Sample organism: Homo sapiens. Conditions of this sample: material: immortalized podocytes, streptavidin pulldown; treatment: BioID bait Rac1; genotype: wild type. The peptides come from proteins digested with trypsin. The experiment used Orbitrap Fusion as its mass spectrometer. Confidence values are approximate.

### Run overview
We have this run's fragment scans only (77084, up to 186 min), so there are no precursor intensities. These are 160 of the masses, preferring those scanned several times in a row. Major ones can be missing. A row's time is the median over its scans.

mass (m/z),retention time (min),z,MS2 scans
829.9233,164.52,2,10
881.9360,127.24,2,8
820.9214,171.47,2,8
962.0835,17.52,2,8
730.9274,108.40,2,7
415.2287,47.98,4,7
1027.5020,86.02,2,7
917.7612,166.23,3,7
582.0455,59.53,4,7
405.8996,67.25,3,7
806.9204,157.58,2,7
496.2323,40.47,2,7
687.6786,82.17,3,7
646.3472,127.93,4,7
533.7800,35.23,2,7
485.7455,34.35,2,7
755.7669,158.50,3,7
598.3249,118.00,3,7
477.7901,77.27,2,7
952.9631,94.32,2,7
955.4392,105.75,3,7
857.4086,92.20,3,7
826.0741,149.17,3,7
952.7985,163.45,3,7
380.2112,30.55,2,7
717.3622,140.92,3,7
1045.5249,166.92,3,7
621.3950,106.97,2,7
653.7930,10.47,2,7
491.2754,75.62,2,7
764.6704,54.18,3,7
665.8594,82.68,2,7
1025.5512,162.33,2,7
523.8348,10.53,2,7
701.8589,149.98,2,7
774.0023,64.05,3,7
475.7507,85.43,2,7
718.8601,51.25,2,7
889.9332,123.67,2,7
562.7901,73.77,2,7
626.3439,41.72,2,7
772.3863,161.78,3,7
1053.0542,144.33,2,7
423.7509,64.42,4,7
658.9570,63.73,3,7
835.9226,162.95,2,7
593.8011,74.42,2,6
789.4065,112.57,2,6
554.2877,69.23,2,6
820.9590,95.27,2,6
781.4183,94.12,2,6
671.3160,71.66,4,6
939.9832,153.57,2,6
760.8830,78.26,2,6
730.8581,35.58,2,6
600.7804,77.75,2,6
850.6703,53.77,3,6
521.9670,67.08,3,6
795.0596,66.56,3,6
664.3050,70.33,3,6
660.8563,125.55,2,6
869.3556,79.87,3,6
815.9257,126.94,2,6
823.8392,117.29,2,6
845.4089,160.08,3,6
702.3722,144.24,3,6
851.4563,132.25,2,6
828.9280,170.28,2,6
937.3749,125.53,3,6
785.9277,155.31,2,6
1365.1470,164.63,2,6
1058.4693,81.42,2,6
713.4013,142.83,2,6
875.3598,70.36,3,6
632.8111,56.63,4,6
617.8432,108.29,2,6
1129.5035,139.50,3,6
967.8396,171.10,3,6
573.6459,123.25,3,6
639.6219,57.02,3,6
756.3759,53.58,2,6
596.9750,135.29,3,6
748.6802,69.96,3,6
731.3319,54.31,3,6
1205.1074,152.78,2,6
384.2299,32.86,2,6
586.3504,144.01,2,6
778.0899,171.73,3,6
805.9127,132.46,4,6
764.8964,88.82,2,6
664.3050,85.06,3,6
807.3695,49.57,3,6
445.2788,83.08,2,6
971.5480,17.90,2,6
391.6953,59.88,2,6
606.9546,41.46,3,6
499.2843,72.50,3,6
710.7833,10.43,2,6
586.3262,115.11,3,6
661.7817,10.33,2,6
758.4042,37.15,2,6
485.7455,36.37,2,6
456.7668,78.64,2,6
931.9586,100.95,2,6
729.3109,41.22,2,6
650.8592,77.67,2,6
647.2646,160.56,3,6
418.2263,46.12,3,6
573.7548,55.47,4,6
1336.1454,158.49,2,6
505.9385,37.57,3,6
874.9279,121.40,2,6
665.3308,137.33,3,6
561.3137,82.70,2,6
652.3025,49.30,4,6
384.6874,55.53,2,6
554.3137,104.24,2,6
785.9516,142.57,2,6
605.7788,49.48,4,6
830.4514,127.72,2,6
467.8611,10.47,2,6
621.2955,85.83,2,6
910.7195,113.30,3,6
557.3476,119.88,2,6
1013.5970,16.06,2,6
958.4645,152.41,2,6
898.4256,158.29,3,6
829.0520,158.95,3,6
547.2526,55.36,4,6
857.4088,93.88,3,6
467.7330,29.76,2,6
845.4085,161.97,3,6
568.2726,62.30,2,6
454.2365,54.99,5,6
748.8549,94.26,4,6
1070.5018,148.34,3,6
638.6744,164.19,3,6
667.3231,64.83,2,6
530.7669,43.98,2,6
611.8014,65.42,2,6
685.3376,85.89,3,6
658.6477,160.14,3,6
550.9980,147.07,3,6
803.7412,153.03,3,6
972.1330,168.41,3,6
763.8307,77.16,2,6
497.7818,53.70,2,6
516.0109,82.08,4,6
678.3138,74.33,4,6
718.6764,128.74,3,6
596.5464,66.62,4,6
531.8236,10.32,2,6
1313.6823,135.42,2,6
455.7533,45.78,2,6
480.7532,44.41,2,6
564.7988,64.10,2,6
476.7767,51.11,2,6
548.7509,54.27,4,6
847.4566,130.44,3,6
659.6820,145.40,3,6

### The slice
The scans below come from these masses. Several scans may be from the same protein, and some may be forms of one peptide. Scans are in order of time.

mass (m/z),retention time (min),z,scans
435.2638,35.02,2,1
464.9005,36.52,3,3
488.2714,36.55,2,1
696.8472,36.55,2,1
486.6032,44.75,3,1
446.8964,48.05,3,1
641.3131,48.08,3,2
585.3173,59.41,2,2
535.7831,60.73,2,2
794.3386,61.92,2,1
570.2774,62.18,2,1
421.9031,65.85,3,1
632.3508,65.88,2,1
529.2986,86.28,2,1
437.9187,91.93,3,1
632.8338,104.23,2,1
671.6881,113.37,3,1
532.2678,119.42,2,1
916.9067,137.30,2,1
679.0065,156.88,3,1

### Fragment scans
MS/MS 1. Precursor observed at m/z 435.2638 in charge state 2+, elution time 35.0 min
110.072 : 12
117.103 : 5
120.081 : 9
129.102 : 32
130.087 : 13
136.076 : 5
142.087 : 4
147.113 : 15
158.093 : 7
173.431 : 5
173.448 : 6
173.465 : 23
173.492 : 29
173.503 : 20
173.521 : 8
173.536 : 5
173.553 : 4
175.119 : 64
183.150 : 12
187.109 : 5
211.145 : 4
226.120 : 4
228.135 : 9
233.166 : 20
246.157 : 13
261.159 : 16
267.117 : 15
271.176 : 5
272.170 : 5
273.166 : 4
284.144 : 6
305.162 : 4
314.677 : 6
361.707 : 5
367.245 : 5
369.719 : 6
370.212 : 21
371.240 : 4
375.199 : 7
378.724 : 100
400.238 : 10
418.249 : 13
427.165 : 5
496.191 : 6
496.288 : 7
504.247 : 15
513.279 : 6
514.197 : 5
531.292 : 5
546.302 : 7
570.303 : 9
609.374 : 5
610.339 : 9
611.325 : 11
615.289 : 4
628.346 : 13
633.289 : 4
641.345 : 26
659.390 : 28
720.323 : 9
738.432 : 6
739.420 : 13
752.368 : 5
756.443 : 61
Hits: {"LPLRENK": "fairly confident"}
Peak annotations:
* 378.724 = y6 2+
* 756.443 = y6
* 129.102 = y1-H2O
* 659.390 = y5
* 370.212 = y6-NH3 2+
* 261.159 = y2
* 147.113 = y1
* 739.420 = y6-NH3
* 130.087 = y1-NH3
* 183.150 = a2
* 610.339 = internal PLREN
* 546.302 = y4
* 496.288 = internal PLRE
* 369.719 = y6-H2O 2+
* 513.279 = internal LREN
* 738.432 = y6-H2O
* 367.245 = internal PLR
* 609.374 = b5
* 211.145 = b2

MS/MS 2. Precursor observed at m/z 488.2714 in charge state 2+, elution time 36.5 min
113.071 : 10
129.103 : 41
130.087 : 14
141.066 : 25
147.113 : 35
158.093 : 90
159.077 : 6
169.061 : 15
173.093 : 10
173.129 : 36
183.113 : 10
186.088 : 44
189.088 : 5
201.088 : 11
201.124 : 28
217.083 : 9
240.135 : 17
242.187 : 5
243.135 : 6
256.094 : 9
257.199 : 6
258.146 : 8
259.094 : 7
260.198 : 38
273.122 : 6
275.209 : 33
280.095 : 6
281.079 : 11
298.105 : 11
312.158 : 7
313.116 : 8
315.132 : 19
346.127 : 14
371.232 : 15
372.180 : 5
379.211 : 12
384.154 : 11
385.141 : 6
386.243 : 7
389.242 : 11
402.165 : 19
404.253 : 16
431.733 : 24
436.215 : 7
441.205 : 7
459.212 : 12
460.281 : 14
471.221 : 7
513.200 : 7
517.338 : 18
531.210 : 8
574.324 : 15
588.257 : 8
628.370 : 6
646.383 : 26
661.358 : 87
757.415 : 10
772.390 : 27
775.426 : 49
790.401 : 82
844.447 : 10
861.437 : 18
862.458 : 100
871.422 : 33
Hits: {"LSEEIEKK": "confident"}
Peak annotations:
* 862.458 = y7
* 775.426 = y6
* 129.103 = y1-H2O
* 173.129 = a2
* 147.113 = y1
* 275.209 = y2
* 201.124 = b2
* 646.383 = y5
* 431.733 = y7 2+
* 517.338 = y4
* 404.253 = y3
* 371.232 = internal IEK
* 130.087 = y1-NH3
* 346.127 = internal SEE
* 379.211 = y6-H2O 2+
* 459.212 = b4
* 757.415 = y6-H2O
* 183.113 = b2-H2O
* 844.447 = y7-H2O
* 386.243 = y3-H2O
* 312.158 = b3-H2O
* 441.205 = b4-H2O
* 628.370 = y5-H2O
* 257.199 = y2-H2O
* 372.180 = internal EEI

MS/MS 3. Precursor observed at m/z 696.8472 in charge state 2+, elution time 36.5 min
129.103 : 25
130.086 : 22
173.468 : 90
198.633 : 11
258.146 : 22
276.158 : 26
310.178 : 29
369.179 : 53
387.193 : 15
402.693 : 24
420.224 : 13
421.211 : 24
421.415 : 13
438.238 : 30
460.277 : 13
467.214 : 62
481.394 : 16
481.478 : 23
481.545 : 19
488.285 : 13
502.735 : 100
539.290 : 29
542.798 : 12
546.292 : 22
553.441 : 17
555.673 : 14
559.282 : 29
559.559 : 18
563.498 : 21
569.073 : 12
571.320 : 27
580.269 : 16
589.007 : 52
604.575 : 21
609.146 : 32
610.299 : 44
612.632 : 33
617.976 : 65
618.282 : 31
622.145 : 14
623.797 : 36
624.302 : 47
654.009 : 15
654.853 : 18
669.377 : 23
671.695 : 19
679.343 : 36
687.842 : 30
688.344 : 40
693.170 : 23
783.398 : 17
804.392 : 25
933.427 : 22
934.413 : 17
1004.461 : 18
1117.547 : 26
Hits: {"RGPPSDGHEALEK": "confident"}
Peak annotations:
* 502.735 = b10 2+
* 467.214 = b9 2+
* 624.302 = b12 2+ isotope
* 610.299 = b6
* 688.344 = parent-NH3 2+
* 623.797 = b12 2+
* 687.842 = parent-H2O 2+
* 559.282 = b11 2+
* 571.320 = y5-H2O
* 1117.547 = b11
* 276.158 = y2
* 129.103 = y1-H2O
* 804.392 = b8
* 402.693 = b8 2+
* 258.146 = y2-H2O
* 933.427 = b9
* 130.086 = y1-NH3
* 1004.461 = b10
* 783.398 = y7
* 460.277 = y4

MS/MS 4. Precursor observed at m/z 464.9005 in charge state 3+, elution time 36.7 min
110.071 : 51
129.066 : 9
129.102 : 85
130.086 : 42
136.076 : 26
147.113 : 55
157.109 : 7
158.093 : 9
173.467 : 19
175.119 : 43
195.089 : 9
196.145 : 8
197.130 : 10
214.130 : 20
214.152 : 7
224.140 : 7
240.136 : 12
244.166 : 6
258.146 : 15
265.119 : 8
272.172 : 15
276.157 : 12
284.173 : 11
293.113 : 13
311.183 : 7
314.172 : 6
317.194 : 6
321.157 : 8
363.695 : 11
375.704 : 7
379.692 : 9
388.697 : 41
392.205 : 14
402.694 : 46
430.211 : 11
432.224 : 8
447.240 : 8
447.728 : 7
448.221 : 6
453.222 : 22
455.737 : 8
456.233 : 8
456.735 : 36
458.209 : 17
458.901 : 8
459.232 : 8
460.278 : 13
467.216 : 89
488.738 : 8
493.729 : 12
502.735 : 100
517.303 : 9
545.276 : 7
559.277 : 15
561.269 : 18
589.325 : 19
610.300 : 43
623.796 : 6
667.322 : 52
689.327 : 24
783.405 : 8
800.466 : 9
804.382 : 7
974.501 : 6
The same neutral mass as scan 3, at another charge and at about the same time. Shared peaks include that scan's b8 2+, b9 2+, b10 2+, b11 2+, b12 2+, y2, y4 and y7.
Hits: {"RGPPSDGHEALEK": "confident"}
Peak annotations:
* 502.735 = b10 2+
* 467.216 = b9 2+
* 129.102 = y1-H2O
* 147.113 = y1
* 667.322 = b7
* 110.071 = imm H
* 402.694 = b8 2+
* 610.300 = b6
* 130.086 = y1-NH3
* 214.130 = b2
* 589.325 = y5
* 458.209 = b9-H2O 2+
* 559.277 = b11 2+
* 258.146 = y2-H2O
* 392.205 = y7 2+
* 460.278 = y4
* 493.729 = b10-H2O 2+
* 276.157 = y2
* 363.695 = y6 2+
* 195.089 = internal GH
* 459.232 = parent-NH3 3+
* 458.901 = parent-H2O 3+
* 783.405 = y7
* 804.382 = b8
* 311.183 = b3
* 623.796 = b12 2+
* 314.172 = internal EAL

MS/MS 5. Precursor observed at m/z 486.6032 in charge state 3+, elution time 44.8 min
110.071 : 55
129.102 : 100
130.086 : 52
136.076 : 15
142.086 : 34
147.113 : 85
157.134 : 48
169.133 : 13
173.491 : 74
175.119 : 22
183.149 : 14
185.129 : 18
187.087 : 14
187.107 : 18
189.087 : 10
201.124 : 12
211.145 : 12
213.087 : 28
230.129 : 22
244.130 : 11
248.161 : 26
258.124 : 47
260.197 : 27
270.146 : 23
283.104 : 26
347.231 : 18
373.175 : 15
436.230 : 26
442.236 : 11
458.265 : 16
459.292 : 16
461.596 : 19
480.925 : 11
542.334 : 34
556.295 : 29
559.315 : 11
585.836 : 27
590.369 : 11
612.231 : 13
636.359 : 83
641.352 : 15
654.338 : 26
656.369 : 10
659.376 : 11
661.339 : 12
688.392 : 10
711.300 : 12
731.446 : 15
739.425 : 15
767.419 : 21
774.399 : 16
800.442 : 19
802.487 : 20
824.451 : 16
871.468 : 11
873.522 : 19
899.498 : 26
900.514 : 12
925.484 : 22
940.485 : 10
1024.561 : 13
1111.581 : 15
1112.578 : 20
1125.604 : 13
Hits: {"K(cm)TVRPTSAPDVTK": "leaning"}
Peak annotations:
* 129.102 = y1-H2O
* 147.113 = y1
* 636.359 = y12 2+
* 130.086 = y1-NH3
* 556.295 = b10 2+
* 585.836 = y11 2+
* 248.161 = y2
* 899.498 = b8
* 270.146 = b2-H2O
* 1112.578 = b10 isotope
* 347.231 = y3
* 1111.581 = b10
* 480.925 = parent-NH3 3+
* 559.315 = y5

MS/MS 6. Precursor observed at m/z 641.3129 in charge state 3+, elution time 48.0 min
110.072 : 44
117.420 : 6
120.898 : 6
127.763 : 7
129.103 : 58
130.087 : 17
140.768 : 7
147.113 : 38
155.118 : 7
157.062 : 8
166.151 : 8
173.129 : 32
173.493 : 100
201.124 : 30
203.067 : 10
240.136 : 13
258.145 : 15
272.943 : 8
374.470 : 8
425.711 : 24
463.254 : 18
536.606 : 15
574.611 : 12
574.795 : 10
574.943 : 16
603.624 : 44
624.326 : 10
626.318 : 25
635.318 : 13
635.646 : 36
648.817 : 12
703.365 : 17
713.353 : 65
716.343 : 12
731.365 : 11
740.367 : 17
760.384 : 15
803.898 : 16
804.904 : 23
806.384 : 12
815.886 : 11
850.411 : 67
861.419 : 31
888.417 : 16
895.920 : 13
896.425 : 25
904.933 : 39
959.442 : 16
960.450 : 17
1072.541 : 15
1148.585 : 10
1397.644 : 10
Hits: {"LSDSNKENALHSYSTQK": "confident"}
Peak annotations:
* 850.411 = y7
* 713.353 = y6
* 129.103 = y1-H2O
* 110.072 = imm H
* 603.624 = y16 3+
* 904.933 = y16 2+
* 147.113 = y1
* 635.646 = parent-NH3 3+
* 173.129 = a2
* 861.419 = y15 2+
* 201.124 = b2
* 896.425 = y16-NH3 2+
* 626.318 = y5
* 425.711 = y7 2+
* 463.254 = y4
* 703.365 = y12 2+
* 130.087 = y1-NH3
* 960.450 = b9 isotope
* 959.442 = b9
* 888.417 = b8
* 574.943 = y15 3+ isotope
* 803.898 = y14 2+
* 258.145 = y2-NH3
* 1072.541 = b10
* 760.384 = y13 2+
* 895.920 = y16-H2O 2+
* 635.318 = parent-H2O 3+
* 574.611 = y15 3+
* 648.817 = b12 2+
* 815.886 = b15-NH3 2+
* 1148.585 = y10
* 203.067 = internal SD
* 574.795 = y10 2+

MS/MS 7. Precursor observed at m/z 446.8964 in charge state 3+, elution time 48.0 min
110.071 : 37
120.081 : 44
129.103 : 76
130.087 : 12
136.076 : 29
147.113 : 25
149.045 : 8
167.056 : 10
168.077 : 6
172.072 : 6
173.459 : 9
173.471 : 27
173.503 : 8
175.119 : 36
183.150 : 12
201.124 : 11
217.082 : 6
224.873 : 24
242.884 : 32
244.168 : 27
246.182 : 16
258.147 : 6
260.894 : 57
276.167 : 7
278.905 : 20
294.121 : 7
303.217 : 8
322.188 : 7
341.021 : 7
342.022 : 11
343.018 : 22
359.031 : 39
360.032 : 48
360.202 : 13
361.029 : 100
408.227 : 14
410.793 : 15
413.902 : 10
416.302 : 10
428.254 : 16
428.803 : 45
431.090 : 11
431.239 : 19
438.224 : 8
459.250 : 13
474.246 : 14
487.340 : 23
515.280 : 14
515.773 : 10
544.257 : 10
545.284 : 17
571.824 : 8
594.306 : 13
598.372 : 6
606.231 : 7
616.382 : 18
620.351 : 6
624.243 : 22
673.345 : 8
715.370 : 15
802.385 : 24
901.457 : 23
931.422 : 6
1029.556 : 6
Hits: {"(fo)-QHQSDVEALKR": "leaning"}
Peak annotations:
* 110.071 = imm H
* 175.119 = y1
* 487.340 = y4
* 624.243 = b5
* 616.382 = y5
* 416.302 = y3
* 303.217 = y2
* 606.231 = b5-H2O
* 294.121 = b2
* 598.372 = y5-H2O

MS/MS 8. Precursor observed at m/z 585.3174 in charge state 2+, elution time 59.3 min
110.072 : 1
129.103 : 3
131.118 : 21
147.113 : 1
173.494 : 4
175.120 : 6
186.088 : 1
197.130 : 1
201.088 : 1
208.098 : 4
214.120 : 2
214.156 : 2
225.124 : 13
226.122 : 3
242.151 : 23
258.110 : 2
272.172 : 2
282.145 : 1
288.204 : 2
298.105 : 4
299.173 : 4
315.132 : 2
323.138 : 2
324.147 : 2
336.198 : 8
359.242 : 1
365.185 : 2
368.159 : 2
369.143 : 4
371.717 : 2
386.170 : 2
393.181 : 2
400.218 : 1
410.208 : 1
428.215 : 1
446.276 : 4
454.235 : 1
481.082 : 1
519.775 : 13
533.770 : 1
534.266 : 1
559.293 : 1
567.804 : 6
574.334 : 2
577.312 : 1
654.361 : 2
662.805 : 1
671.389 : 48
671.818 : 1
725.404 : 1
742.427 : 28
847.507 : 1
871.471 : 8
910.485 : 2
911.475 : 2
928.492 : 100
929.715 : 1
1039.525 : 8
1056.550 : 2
Hits: {"LQGEAPQSALR": "confident"}
Peak annotations:
* 928.492 = y9
* 671.389 = y6
* 742.427 = y7
* 242.151 = b2
* 225.124 = b2-NH3
* 519.775 = y10-H2O 2+
* 336.198 = y6 2+
* 1039.525 = y10-NH3
* 871.471 = y8
* 175.120 = y1
* 299.173 = b3
* 446.276 = y4
* 226.122 = internal PQ
* 911.475 = y9-NH3
* 315.132 = internal QGE
* 214.156 = a2
* 258.110 = internal GEA
* 654.361 = y6-NH3
* 910.485 = y9-H2O
* 574.334 = y5
* 371.717 = y7 2+
* 288.204 = y2
* 386.170 = internal QGEA
* 1056.550 = y10
* 359.242 = y3
* 282.145 = b3-NH3
* 410.208 = b4-H2O
* 186.088 = internal QG
* 400.218 = a4
* 725.404 = y7-NH3
* 201.088 = internal EA
* 428.215 = b4

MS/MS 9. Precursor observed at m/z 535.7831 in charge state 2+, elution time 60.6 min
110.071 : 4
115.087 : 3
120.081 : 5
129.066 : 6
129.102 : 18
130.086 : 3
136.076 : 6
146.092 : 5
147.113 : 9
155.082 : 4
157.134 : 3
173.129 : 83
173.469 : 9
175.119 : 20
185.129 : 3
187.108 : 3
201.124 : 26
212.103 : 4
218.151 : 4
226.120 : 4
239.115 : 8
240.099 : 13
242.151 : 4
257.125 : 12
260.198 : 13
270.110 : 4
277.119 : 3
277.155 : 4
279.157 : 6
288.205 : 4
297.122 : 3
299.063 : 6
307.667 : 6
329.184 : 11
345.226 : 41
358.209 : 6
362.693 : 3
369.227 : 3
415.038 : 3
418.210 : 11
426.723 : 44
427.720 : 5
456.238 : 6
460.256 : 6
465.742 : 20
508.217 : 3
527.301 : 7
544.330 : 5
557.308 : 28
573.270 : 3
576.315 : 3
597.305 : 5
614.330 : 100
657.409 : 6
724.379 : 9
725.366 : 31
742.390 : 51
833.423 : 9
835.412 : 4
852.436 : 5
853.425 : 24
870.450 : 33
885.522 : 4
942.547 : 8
Hits: {"SLQQGPDGLR": "confident"}
Peak annotations:
* 614.330 = y6
* 173.129 = a2
* 742.390 = y7
* 426.723 = y8-H2O 2+
* 345.226 = y3
* 870.450 = y8
* 725.366 = y7-NH3
* 557.308 = y5
* 201.124 = b2
* 853.425 = y8-NH3
* 175.119 = y1
* 257.125 = internal QQ
* 329.184 = b3
* 724.379 = y7-H2O
* 307.667 = y6 2+
* 279.157 = y5 2+
* 460.256 = y4
* 852.436 = y8-H2O
* 597.305 = y6-NH3
* 270.110 = internal GPD
* 242.151 = internal LQ
* 155.082 = internal GP
* 288.205 = y2
* 362.693 = y7-H2O 2+

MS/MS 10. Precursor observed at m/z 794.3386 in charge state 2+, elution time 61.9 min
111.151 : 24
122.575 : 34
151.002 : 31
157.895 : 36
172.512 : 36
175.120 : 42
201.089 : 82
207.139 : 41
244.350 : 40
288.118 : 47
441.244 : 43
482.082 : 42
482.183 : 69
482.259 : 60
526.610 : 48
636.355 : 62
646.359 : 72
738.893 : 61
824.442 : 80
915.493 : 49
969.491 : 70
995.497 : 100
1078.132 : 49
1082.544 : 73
Hits: {"AESC(cm)GSGNSTGYQIR": "confident"}
Peak annotations:
* 995.497 = y9
* 201.089 = b2
* 824.442 = y7
* 1082.544 = y10
* 636.355 = y5
* 288.118 = b3
* 175.120 = y1

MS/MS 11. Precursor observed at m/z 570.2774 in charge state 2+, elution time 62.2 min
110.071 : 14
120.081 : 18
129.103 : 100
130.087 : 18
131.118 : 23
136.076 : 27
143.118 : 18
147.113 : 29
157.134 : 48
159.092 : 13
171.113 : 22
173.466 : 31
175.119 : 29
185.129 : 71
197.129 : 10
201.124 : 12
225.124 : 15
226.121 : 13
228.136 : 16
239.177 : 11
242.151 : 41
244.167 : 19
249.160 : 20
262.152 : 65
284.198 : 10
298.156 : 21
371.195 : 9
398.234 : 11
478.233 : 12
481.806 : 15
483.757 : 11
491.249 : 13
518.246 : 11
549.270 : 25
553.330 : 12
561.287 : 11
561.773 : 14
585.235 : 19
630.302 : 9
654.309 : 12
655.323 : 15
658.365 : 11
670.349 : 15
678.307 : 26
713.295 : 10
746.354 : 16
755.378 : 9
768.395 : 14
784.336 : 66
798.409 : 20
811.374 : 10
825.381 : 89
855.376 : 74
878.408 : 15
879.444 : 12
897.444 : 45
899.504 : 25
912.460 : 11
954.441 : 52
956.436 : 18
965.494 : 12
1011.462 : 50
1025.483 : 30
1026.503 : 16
Hits: {"KWFEATDSR": "confident"}
Peak annotations:
* 825.381 = y7
* 262.152 = y2
* 1011.462 = y8
* 175.119 = y1
* 678.307 = y6
* 549.270 = y5
* 298.156 = b2-NH3
* 120.081 = imm F
* 746.354 = b6-NH3
* 878.408 = b7
* 561.773 = parent-NH3 2+
* 159.092 = imm W
* 478.233 = y4
* 561.287 = parent-H2O 2+

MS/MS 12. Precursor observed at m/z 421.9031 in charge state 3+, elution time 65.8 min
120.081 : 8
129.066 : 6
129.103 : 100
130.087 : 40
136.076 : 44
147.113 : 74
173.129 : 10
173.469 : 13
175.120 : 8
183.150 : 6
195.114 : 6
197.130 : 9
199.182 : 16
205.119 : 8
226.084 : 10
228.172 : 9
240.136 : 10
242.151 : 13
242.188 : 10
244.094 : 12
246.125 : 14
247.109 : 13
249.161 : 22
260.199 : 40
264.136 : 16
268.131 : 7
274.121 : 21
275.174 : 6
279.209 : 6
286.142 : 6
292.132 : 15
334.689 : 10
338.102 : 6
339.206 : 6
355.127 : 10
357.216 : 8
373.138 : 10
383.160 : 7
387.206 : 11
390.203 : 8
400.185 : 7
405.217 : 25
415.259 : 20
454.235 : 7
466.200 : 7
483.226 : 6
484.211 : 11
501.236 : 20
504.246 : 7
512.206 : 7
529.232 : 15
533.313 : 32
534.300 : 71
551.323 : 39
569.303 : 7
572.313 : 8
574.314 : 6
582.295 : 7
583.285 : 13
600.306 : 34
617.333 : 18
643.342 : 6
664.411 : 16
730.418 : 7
Hits: {"VKENELQYLK": "confident"}
Peak annotations:
* 129.103 = y1-H2O
* 147.113 = y1
* 534.300 = y4-NH3
* 136.076 = imm Y
* 130.087 = y1-NH3
* 260.199 = y2
* 551.323 = y4
* 600.306 = b5
* 533.313 = y4-H2O
* 405.217 = internal LQY
* 501.236 = internal KENE
* 664.411 = y5
* 373.138 = internal ENE
* 355.127 = internal ENE-H2O
* 242.188 = y2-H2O
* 228.172 = b2
* 357.216 = b3
* 454.235 = b4-NH3
* 582.295 = b5-H2O
* 339.206 = b3-H2O

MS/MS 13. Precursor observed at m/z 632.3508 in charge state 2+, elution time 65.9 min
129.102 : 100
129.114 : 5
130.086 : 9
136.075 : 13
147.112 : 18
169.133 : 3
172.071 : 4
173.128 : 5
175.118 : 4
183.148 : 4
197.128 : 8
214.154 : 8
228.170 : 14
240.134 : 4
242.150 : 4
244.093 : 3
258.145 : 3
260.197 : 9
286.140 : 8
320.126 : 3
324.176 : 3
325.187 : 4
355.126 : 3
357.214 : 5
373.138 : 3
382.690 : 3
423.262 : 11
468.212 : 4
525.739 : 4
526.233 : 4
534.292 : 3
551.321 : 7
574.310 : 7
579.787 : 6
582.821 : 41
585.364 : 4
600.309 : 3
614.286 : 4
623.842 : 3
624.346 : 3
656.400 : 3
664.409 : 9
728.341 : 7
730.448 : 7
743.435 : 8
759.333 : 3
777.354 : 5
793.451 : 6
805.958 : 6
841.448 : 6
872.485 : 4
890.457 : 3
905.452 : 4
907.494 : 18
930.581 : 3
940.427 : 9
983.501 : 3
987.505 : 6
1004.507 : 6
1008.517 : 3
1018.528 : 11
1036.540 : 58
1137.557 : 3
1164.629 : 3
Same neutral mass as scan 12, in a different charge state and at about the same time. Shared peaks include scan 12's b2, b3, b5, y1, y2, y4 and y5.
Hits: {"VKENELQYLK": "confident"}
Peak annotations:
* 129.102 = y1-H2O
* 1036.540 = y8
* 582.821 = y9 2+
* 147.112 = y1
* 907.494 = y7
* 228.170 = b2
* 136.075 = imm Y
* 423.262 = y3
* 1018.528 = y8-H2O
* 130.086 = y1-NH3
* 260.197 = y2
* 664.409 = y5
* 214.154 = internal LQ-CO
* 551.321 = y4
* 574.310 = y9-NH3 2+
* 1004.507 = b8
* 841.448 = b7
* 793.451 = y6
* 357.214 = b3
* 240.134 = internal KE-H2O
* 242.150 = internal LQ
* 624.346 = parent-NH3 2+ isotope
* 1164.629 = y9
* 890.457 = y7-NH3
* 373.138 = internal ENE
* 355.126 = internal ENE-H2O
* 600.309 = b5
* 534.292 = y4-NH3
* 258.145 = internal KE
* 244.093 = internal EN
* 623.842 = parent-NH3 2+

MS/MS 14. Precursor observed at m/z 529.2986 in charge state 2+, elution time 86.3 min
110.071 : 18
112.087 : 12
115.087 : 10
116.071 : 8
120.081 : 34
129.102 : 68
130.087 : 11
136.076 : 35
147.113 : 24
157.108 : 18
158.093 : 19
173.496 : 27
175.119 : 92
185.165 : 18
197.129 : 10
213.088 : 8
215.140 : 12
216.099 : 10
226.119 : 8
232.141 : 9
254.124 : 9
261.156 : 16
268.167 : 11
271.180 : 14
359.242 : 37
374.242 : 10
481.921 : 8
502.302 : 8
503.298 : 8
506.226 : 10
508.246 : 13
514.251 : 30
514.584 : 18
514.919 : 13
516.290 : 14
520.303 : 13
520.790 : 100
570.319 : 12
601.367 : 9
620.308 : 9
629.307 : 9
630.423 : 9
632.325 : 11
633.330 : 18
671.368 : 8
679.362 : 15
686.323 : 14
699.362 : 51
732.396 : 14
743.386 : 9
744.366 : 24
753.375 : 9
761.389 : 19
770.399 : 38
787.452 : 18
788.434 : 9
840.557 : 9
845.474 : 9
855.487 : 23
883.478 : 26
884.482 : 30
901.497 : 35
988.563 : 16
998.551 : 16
Hits: {"RNWIEALR": "confident"}
Peak annotations:
* 520.790 = parent-NH3 2+
* 175.119 = y1
* 699.362 = b5
* 770.399 = b6
* 359.242 = y3
* 901.497 = y7
* 884.482 = y7-NH3
* 883.478 = b7
* 855.487 = a7
* 158.093 = y1-NH3
* 157.108 = y1-H2O
* 787.452 = y6
* 271.180 = y2-NH3
* 520.303 = parent-H2O 2+
* 570.319 = b4
* 112.087 = imm R-NH3
* 753.375 = b6-NH3
* 254.124 = b2-NH3
* 601.367 = y5
* 671.368 = a5

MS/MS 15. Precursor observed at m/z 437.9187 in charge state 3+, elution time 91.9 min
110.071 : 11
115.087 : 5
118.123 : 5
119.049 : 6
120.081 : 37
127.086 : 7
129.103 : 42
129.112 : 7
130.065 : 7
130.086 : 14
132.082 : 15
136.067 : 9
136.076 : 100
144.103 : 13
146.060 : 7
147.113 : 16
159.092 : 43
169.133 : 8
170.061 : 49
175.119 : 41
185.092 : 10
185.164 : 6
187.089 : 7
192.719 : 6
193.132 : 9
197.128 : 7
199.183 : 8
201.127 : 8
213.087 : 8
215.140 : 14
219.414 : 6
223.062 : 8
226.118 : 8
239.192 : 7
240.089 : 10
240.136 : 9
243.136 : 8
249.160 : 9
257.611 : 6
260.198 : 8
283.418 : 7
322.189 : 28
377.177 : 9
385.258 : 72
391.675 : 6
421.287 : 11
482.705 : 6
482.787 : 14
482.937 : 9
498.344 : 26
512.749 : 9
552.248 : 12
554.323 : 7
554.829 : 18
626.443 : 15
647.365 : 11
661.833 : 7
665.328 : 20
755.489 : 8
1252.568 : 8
Hits: {"WQELEKLPLR": "confident"}
Peak annotations:
* 385.258 = y3
* 159.092 = imm W
* 175.119 = y1
* 498.344 = y4
* 554.829 = y9-NH3 2+
* 626.443 = y5
* 193.132 = y3 2+
* 755.489 = y6
* 554.323 = y9-H2O 2+

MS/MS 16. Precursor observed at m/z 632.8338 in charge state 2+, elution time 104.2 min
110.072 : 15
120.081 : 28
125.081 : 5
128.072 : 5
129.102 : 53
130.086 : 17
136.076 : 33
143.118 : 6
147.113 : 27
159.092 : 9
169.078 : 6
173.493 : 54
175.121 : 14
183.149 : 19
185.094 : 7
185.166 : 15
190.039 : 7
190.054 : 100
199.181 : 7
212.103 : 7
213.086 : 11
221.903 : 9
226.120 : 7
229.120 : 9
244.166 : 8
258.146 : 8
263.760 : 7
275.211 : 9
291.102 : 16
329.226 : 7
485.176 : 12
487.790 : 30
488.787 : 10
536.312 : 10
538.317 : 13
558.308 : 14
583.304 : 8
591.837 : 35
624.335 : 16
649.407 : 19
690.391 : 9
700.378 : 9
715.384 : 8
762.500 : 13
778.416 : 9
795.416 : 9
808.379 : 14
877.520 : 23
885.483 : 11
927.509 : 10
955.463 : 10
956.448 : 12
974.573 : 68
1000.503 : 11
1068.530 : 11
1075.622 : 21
Hits: {"(ac)-M(ox)TPDLLNFKK": "confident"}
Peak annotations:
* 190.054 = b1
* 974.573 = y8
* 129.102 = y1-H2O
* 487.790 = y8 2+
* 120.081 = imm F
* 147.113 = y1
* 877.520 = y7
* 1075.622 = y9
* 649.407 = y5
* 130.086 = y1-NH3
* 624.335 = parent-NH3 2+
* 291.102 = b2
* 762.500 = y6
* 538.317 = y9 2+
* 485.176 = b4-H2O
* 213.086 = internal PD
* 275.211 = y2
* 229.120 = internal DL
* 185.094 = internal PD-CO

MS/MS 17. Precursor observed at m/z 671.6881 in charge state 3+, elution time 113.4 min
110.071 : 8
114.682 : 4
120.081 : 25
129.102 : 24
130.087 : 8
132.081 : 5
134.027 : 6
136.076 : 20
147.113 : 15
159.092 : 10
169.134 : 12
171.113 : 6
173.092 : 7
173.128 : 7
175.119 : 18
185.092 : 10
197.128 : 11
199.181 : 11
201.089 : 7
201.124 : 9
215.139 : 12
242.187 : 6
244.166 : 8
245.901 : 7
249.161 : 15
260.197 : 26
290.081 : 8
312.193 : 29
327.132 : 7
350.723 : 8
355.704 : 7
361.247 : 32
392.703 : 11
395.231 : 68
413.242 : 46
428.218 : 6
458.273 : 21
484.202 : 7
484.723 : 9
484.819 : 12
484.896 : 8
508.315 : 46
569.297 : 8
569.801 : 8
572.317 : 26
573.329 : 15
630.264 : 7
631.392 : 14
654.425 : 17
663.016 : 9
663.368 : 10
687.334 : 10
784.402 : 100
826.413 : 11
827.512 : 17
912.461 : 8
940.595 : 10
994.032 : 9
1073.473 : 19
Hits: {"LKELFPVLC(cm)QPDNPSVR": "confident"}
Peak annotations:
* 784.402 = y7
* 572.317 = y5
* 120.081 = imm F
* 458.273 = y4
* 1073.473 = y9
* 175.119 = y1
* 827.512 = b7
* 631.392 = b5
* 392.703 = y7 2+
* 940.595 = b8
* 687.334 = y6
* 912.461 = y8
* 327.132 = internal PDN
* 242.187 = b2

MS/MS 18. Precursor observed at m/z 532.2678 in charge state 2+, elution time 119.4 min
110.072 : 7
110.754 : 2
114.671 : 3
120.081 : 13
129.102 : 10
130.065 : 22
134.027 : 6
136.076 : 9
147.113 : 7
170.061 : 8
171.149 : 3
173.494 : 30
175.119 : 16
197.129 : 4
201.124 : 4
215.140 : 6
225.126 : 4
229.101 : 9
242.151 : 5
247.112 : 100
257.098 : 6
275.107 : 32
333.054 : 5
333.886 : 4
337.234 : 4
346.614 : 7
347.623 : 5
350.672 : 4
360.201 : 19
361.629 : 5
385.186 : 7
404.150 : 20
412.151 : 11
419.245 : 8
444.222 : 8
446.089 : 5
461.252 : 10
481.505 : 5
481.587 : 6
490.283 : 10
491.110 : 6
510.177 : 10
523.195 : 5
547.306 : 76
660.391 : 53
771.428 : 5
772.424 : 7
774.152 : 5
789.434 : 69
Hits: {"C(cm)LEIGALMR": "confident"}
Peak annotations:
* 247.112 = a2
* 547.306 = y5
* 789.434 = y7
* 660.391 = y6
* 275.107 = b2
* 404.150 = b3
* 175.119 = y1
* 490.283 = y4
* 419.245 = y3
* 134.027 = a1
* 257.098 = b2-H2O
* 242.151 = internal IGA
* 771.428 = y7-H2O

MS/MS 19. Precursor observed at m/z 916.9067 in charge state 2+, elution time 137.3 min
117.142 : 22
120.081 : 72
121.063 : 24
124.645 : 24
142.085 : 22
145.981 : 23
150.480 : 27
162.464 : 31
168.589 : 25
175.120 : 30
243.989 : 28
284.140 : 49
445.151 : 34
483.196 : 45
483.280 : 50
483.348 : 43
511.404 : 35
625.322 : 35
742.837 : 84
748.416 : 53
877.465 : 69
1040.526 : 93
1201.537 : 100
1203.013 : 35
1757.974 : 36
Hits: {"FSNPWC(cm)YENFIQAR": "fairly confident"}
Peak annotations:
* 1201.537 = y9
* 1040.526 = y8
* 742.837 = y11 2+
* 120.081 = imm F
* 877.465 = y7
* 748.416 = y6
* 284.140 = internal PW
* 175.120 = y1

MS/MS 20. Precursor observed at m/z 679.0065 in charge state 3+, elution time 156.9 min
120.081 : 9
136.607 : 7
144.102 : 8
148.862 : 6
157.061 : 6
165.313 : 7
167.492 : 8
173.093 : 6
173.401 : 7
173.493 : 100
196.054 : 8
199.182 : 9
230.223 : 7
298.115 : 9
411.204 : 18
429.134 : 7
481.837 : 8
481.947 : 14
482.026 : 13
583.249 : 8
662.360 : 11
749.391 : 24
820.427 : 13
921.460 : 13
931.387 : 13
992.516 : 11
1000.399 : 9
Hits: {"EWLLAEETAATASAIEAMK": "fairly confident"}
Peak annotations:
* 749.391 = y7
* 411.204 = b3-H2O
* 820.427 = y8
* 662.360 = y6
* 992.516 = y10

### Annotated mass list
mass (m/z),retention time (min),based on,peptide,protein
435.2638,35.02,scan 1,LPLRENK,TRIOBP
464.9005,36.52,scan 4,RGPPSDGHEALEK,TRIOBP
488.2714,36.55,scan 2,LSEEIEKK,TRIOBP
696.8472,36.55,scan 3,RGPPSDGHEALEK,TRIOBP
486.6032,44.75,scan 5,K(cm)TVRPTSAPDVTK (uncertain),"TRIOBP, if the peptide is right"
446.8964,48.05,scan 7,(fo)-QHQSDVEALKR (uncertain),"TRIOBP, if the peptide is right"
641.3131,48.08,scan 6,LSDSNKENALHSYSTQK,TRIOBP
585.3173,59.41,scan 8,LQGEAPQSALR,TRIOBP
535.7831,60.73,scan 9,SLQQGPDGLR,TRIOBP
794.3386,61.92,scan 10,AESC(cm)GSGNSTGYQIR,DHX36
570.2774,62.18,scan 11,KWFEATDSR,TRIOBP
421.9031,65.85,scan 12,VKENELQYLK,TRIOBP
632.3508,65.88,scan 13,VKENELQYLK,TRIOBP
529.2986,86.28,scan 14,RNWIEALR,TRIOBP
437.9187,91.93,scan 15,WQELEKLPLR,TRIOBP
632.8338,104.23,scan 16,(ac)-M(ox)TPDLLNFKK,a variant or close relative of TRIOBP
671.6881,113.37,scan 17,LKELFPVLC(cm)QPDNPSVR,DHX8
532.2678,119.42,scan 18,C(cm)LEIGALMR,TRIOBP
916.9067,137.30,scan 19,FSNPWC(cm)YENFIQAR,DHX8
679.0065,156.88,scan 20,EWLLAEETAATASAIEAMK,TRIOBP

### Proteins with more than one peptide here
- Scans 1, 2, 3, 4, 6, 8, 9, 11, 12, 13, 14, 15, 16, 18 and 20: 13 peptides of TRIO and F-actin-binding protein (TRIOBP, Q9H2D6) or of its close relatives. Scans 5 and 7 may belong here too.
- Scans 17 and 19: 2 peptides of ATP-dependent RNA helicase DHX8 (DHX8, Q14562). These scans cover residues 115-131 and 1057-1070 of its 1220 residues.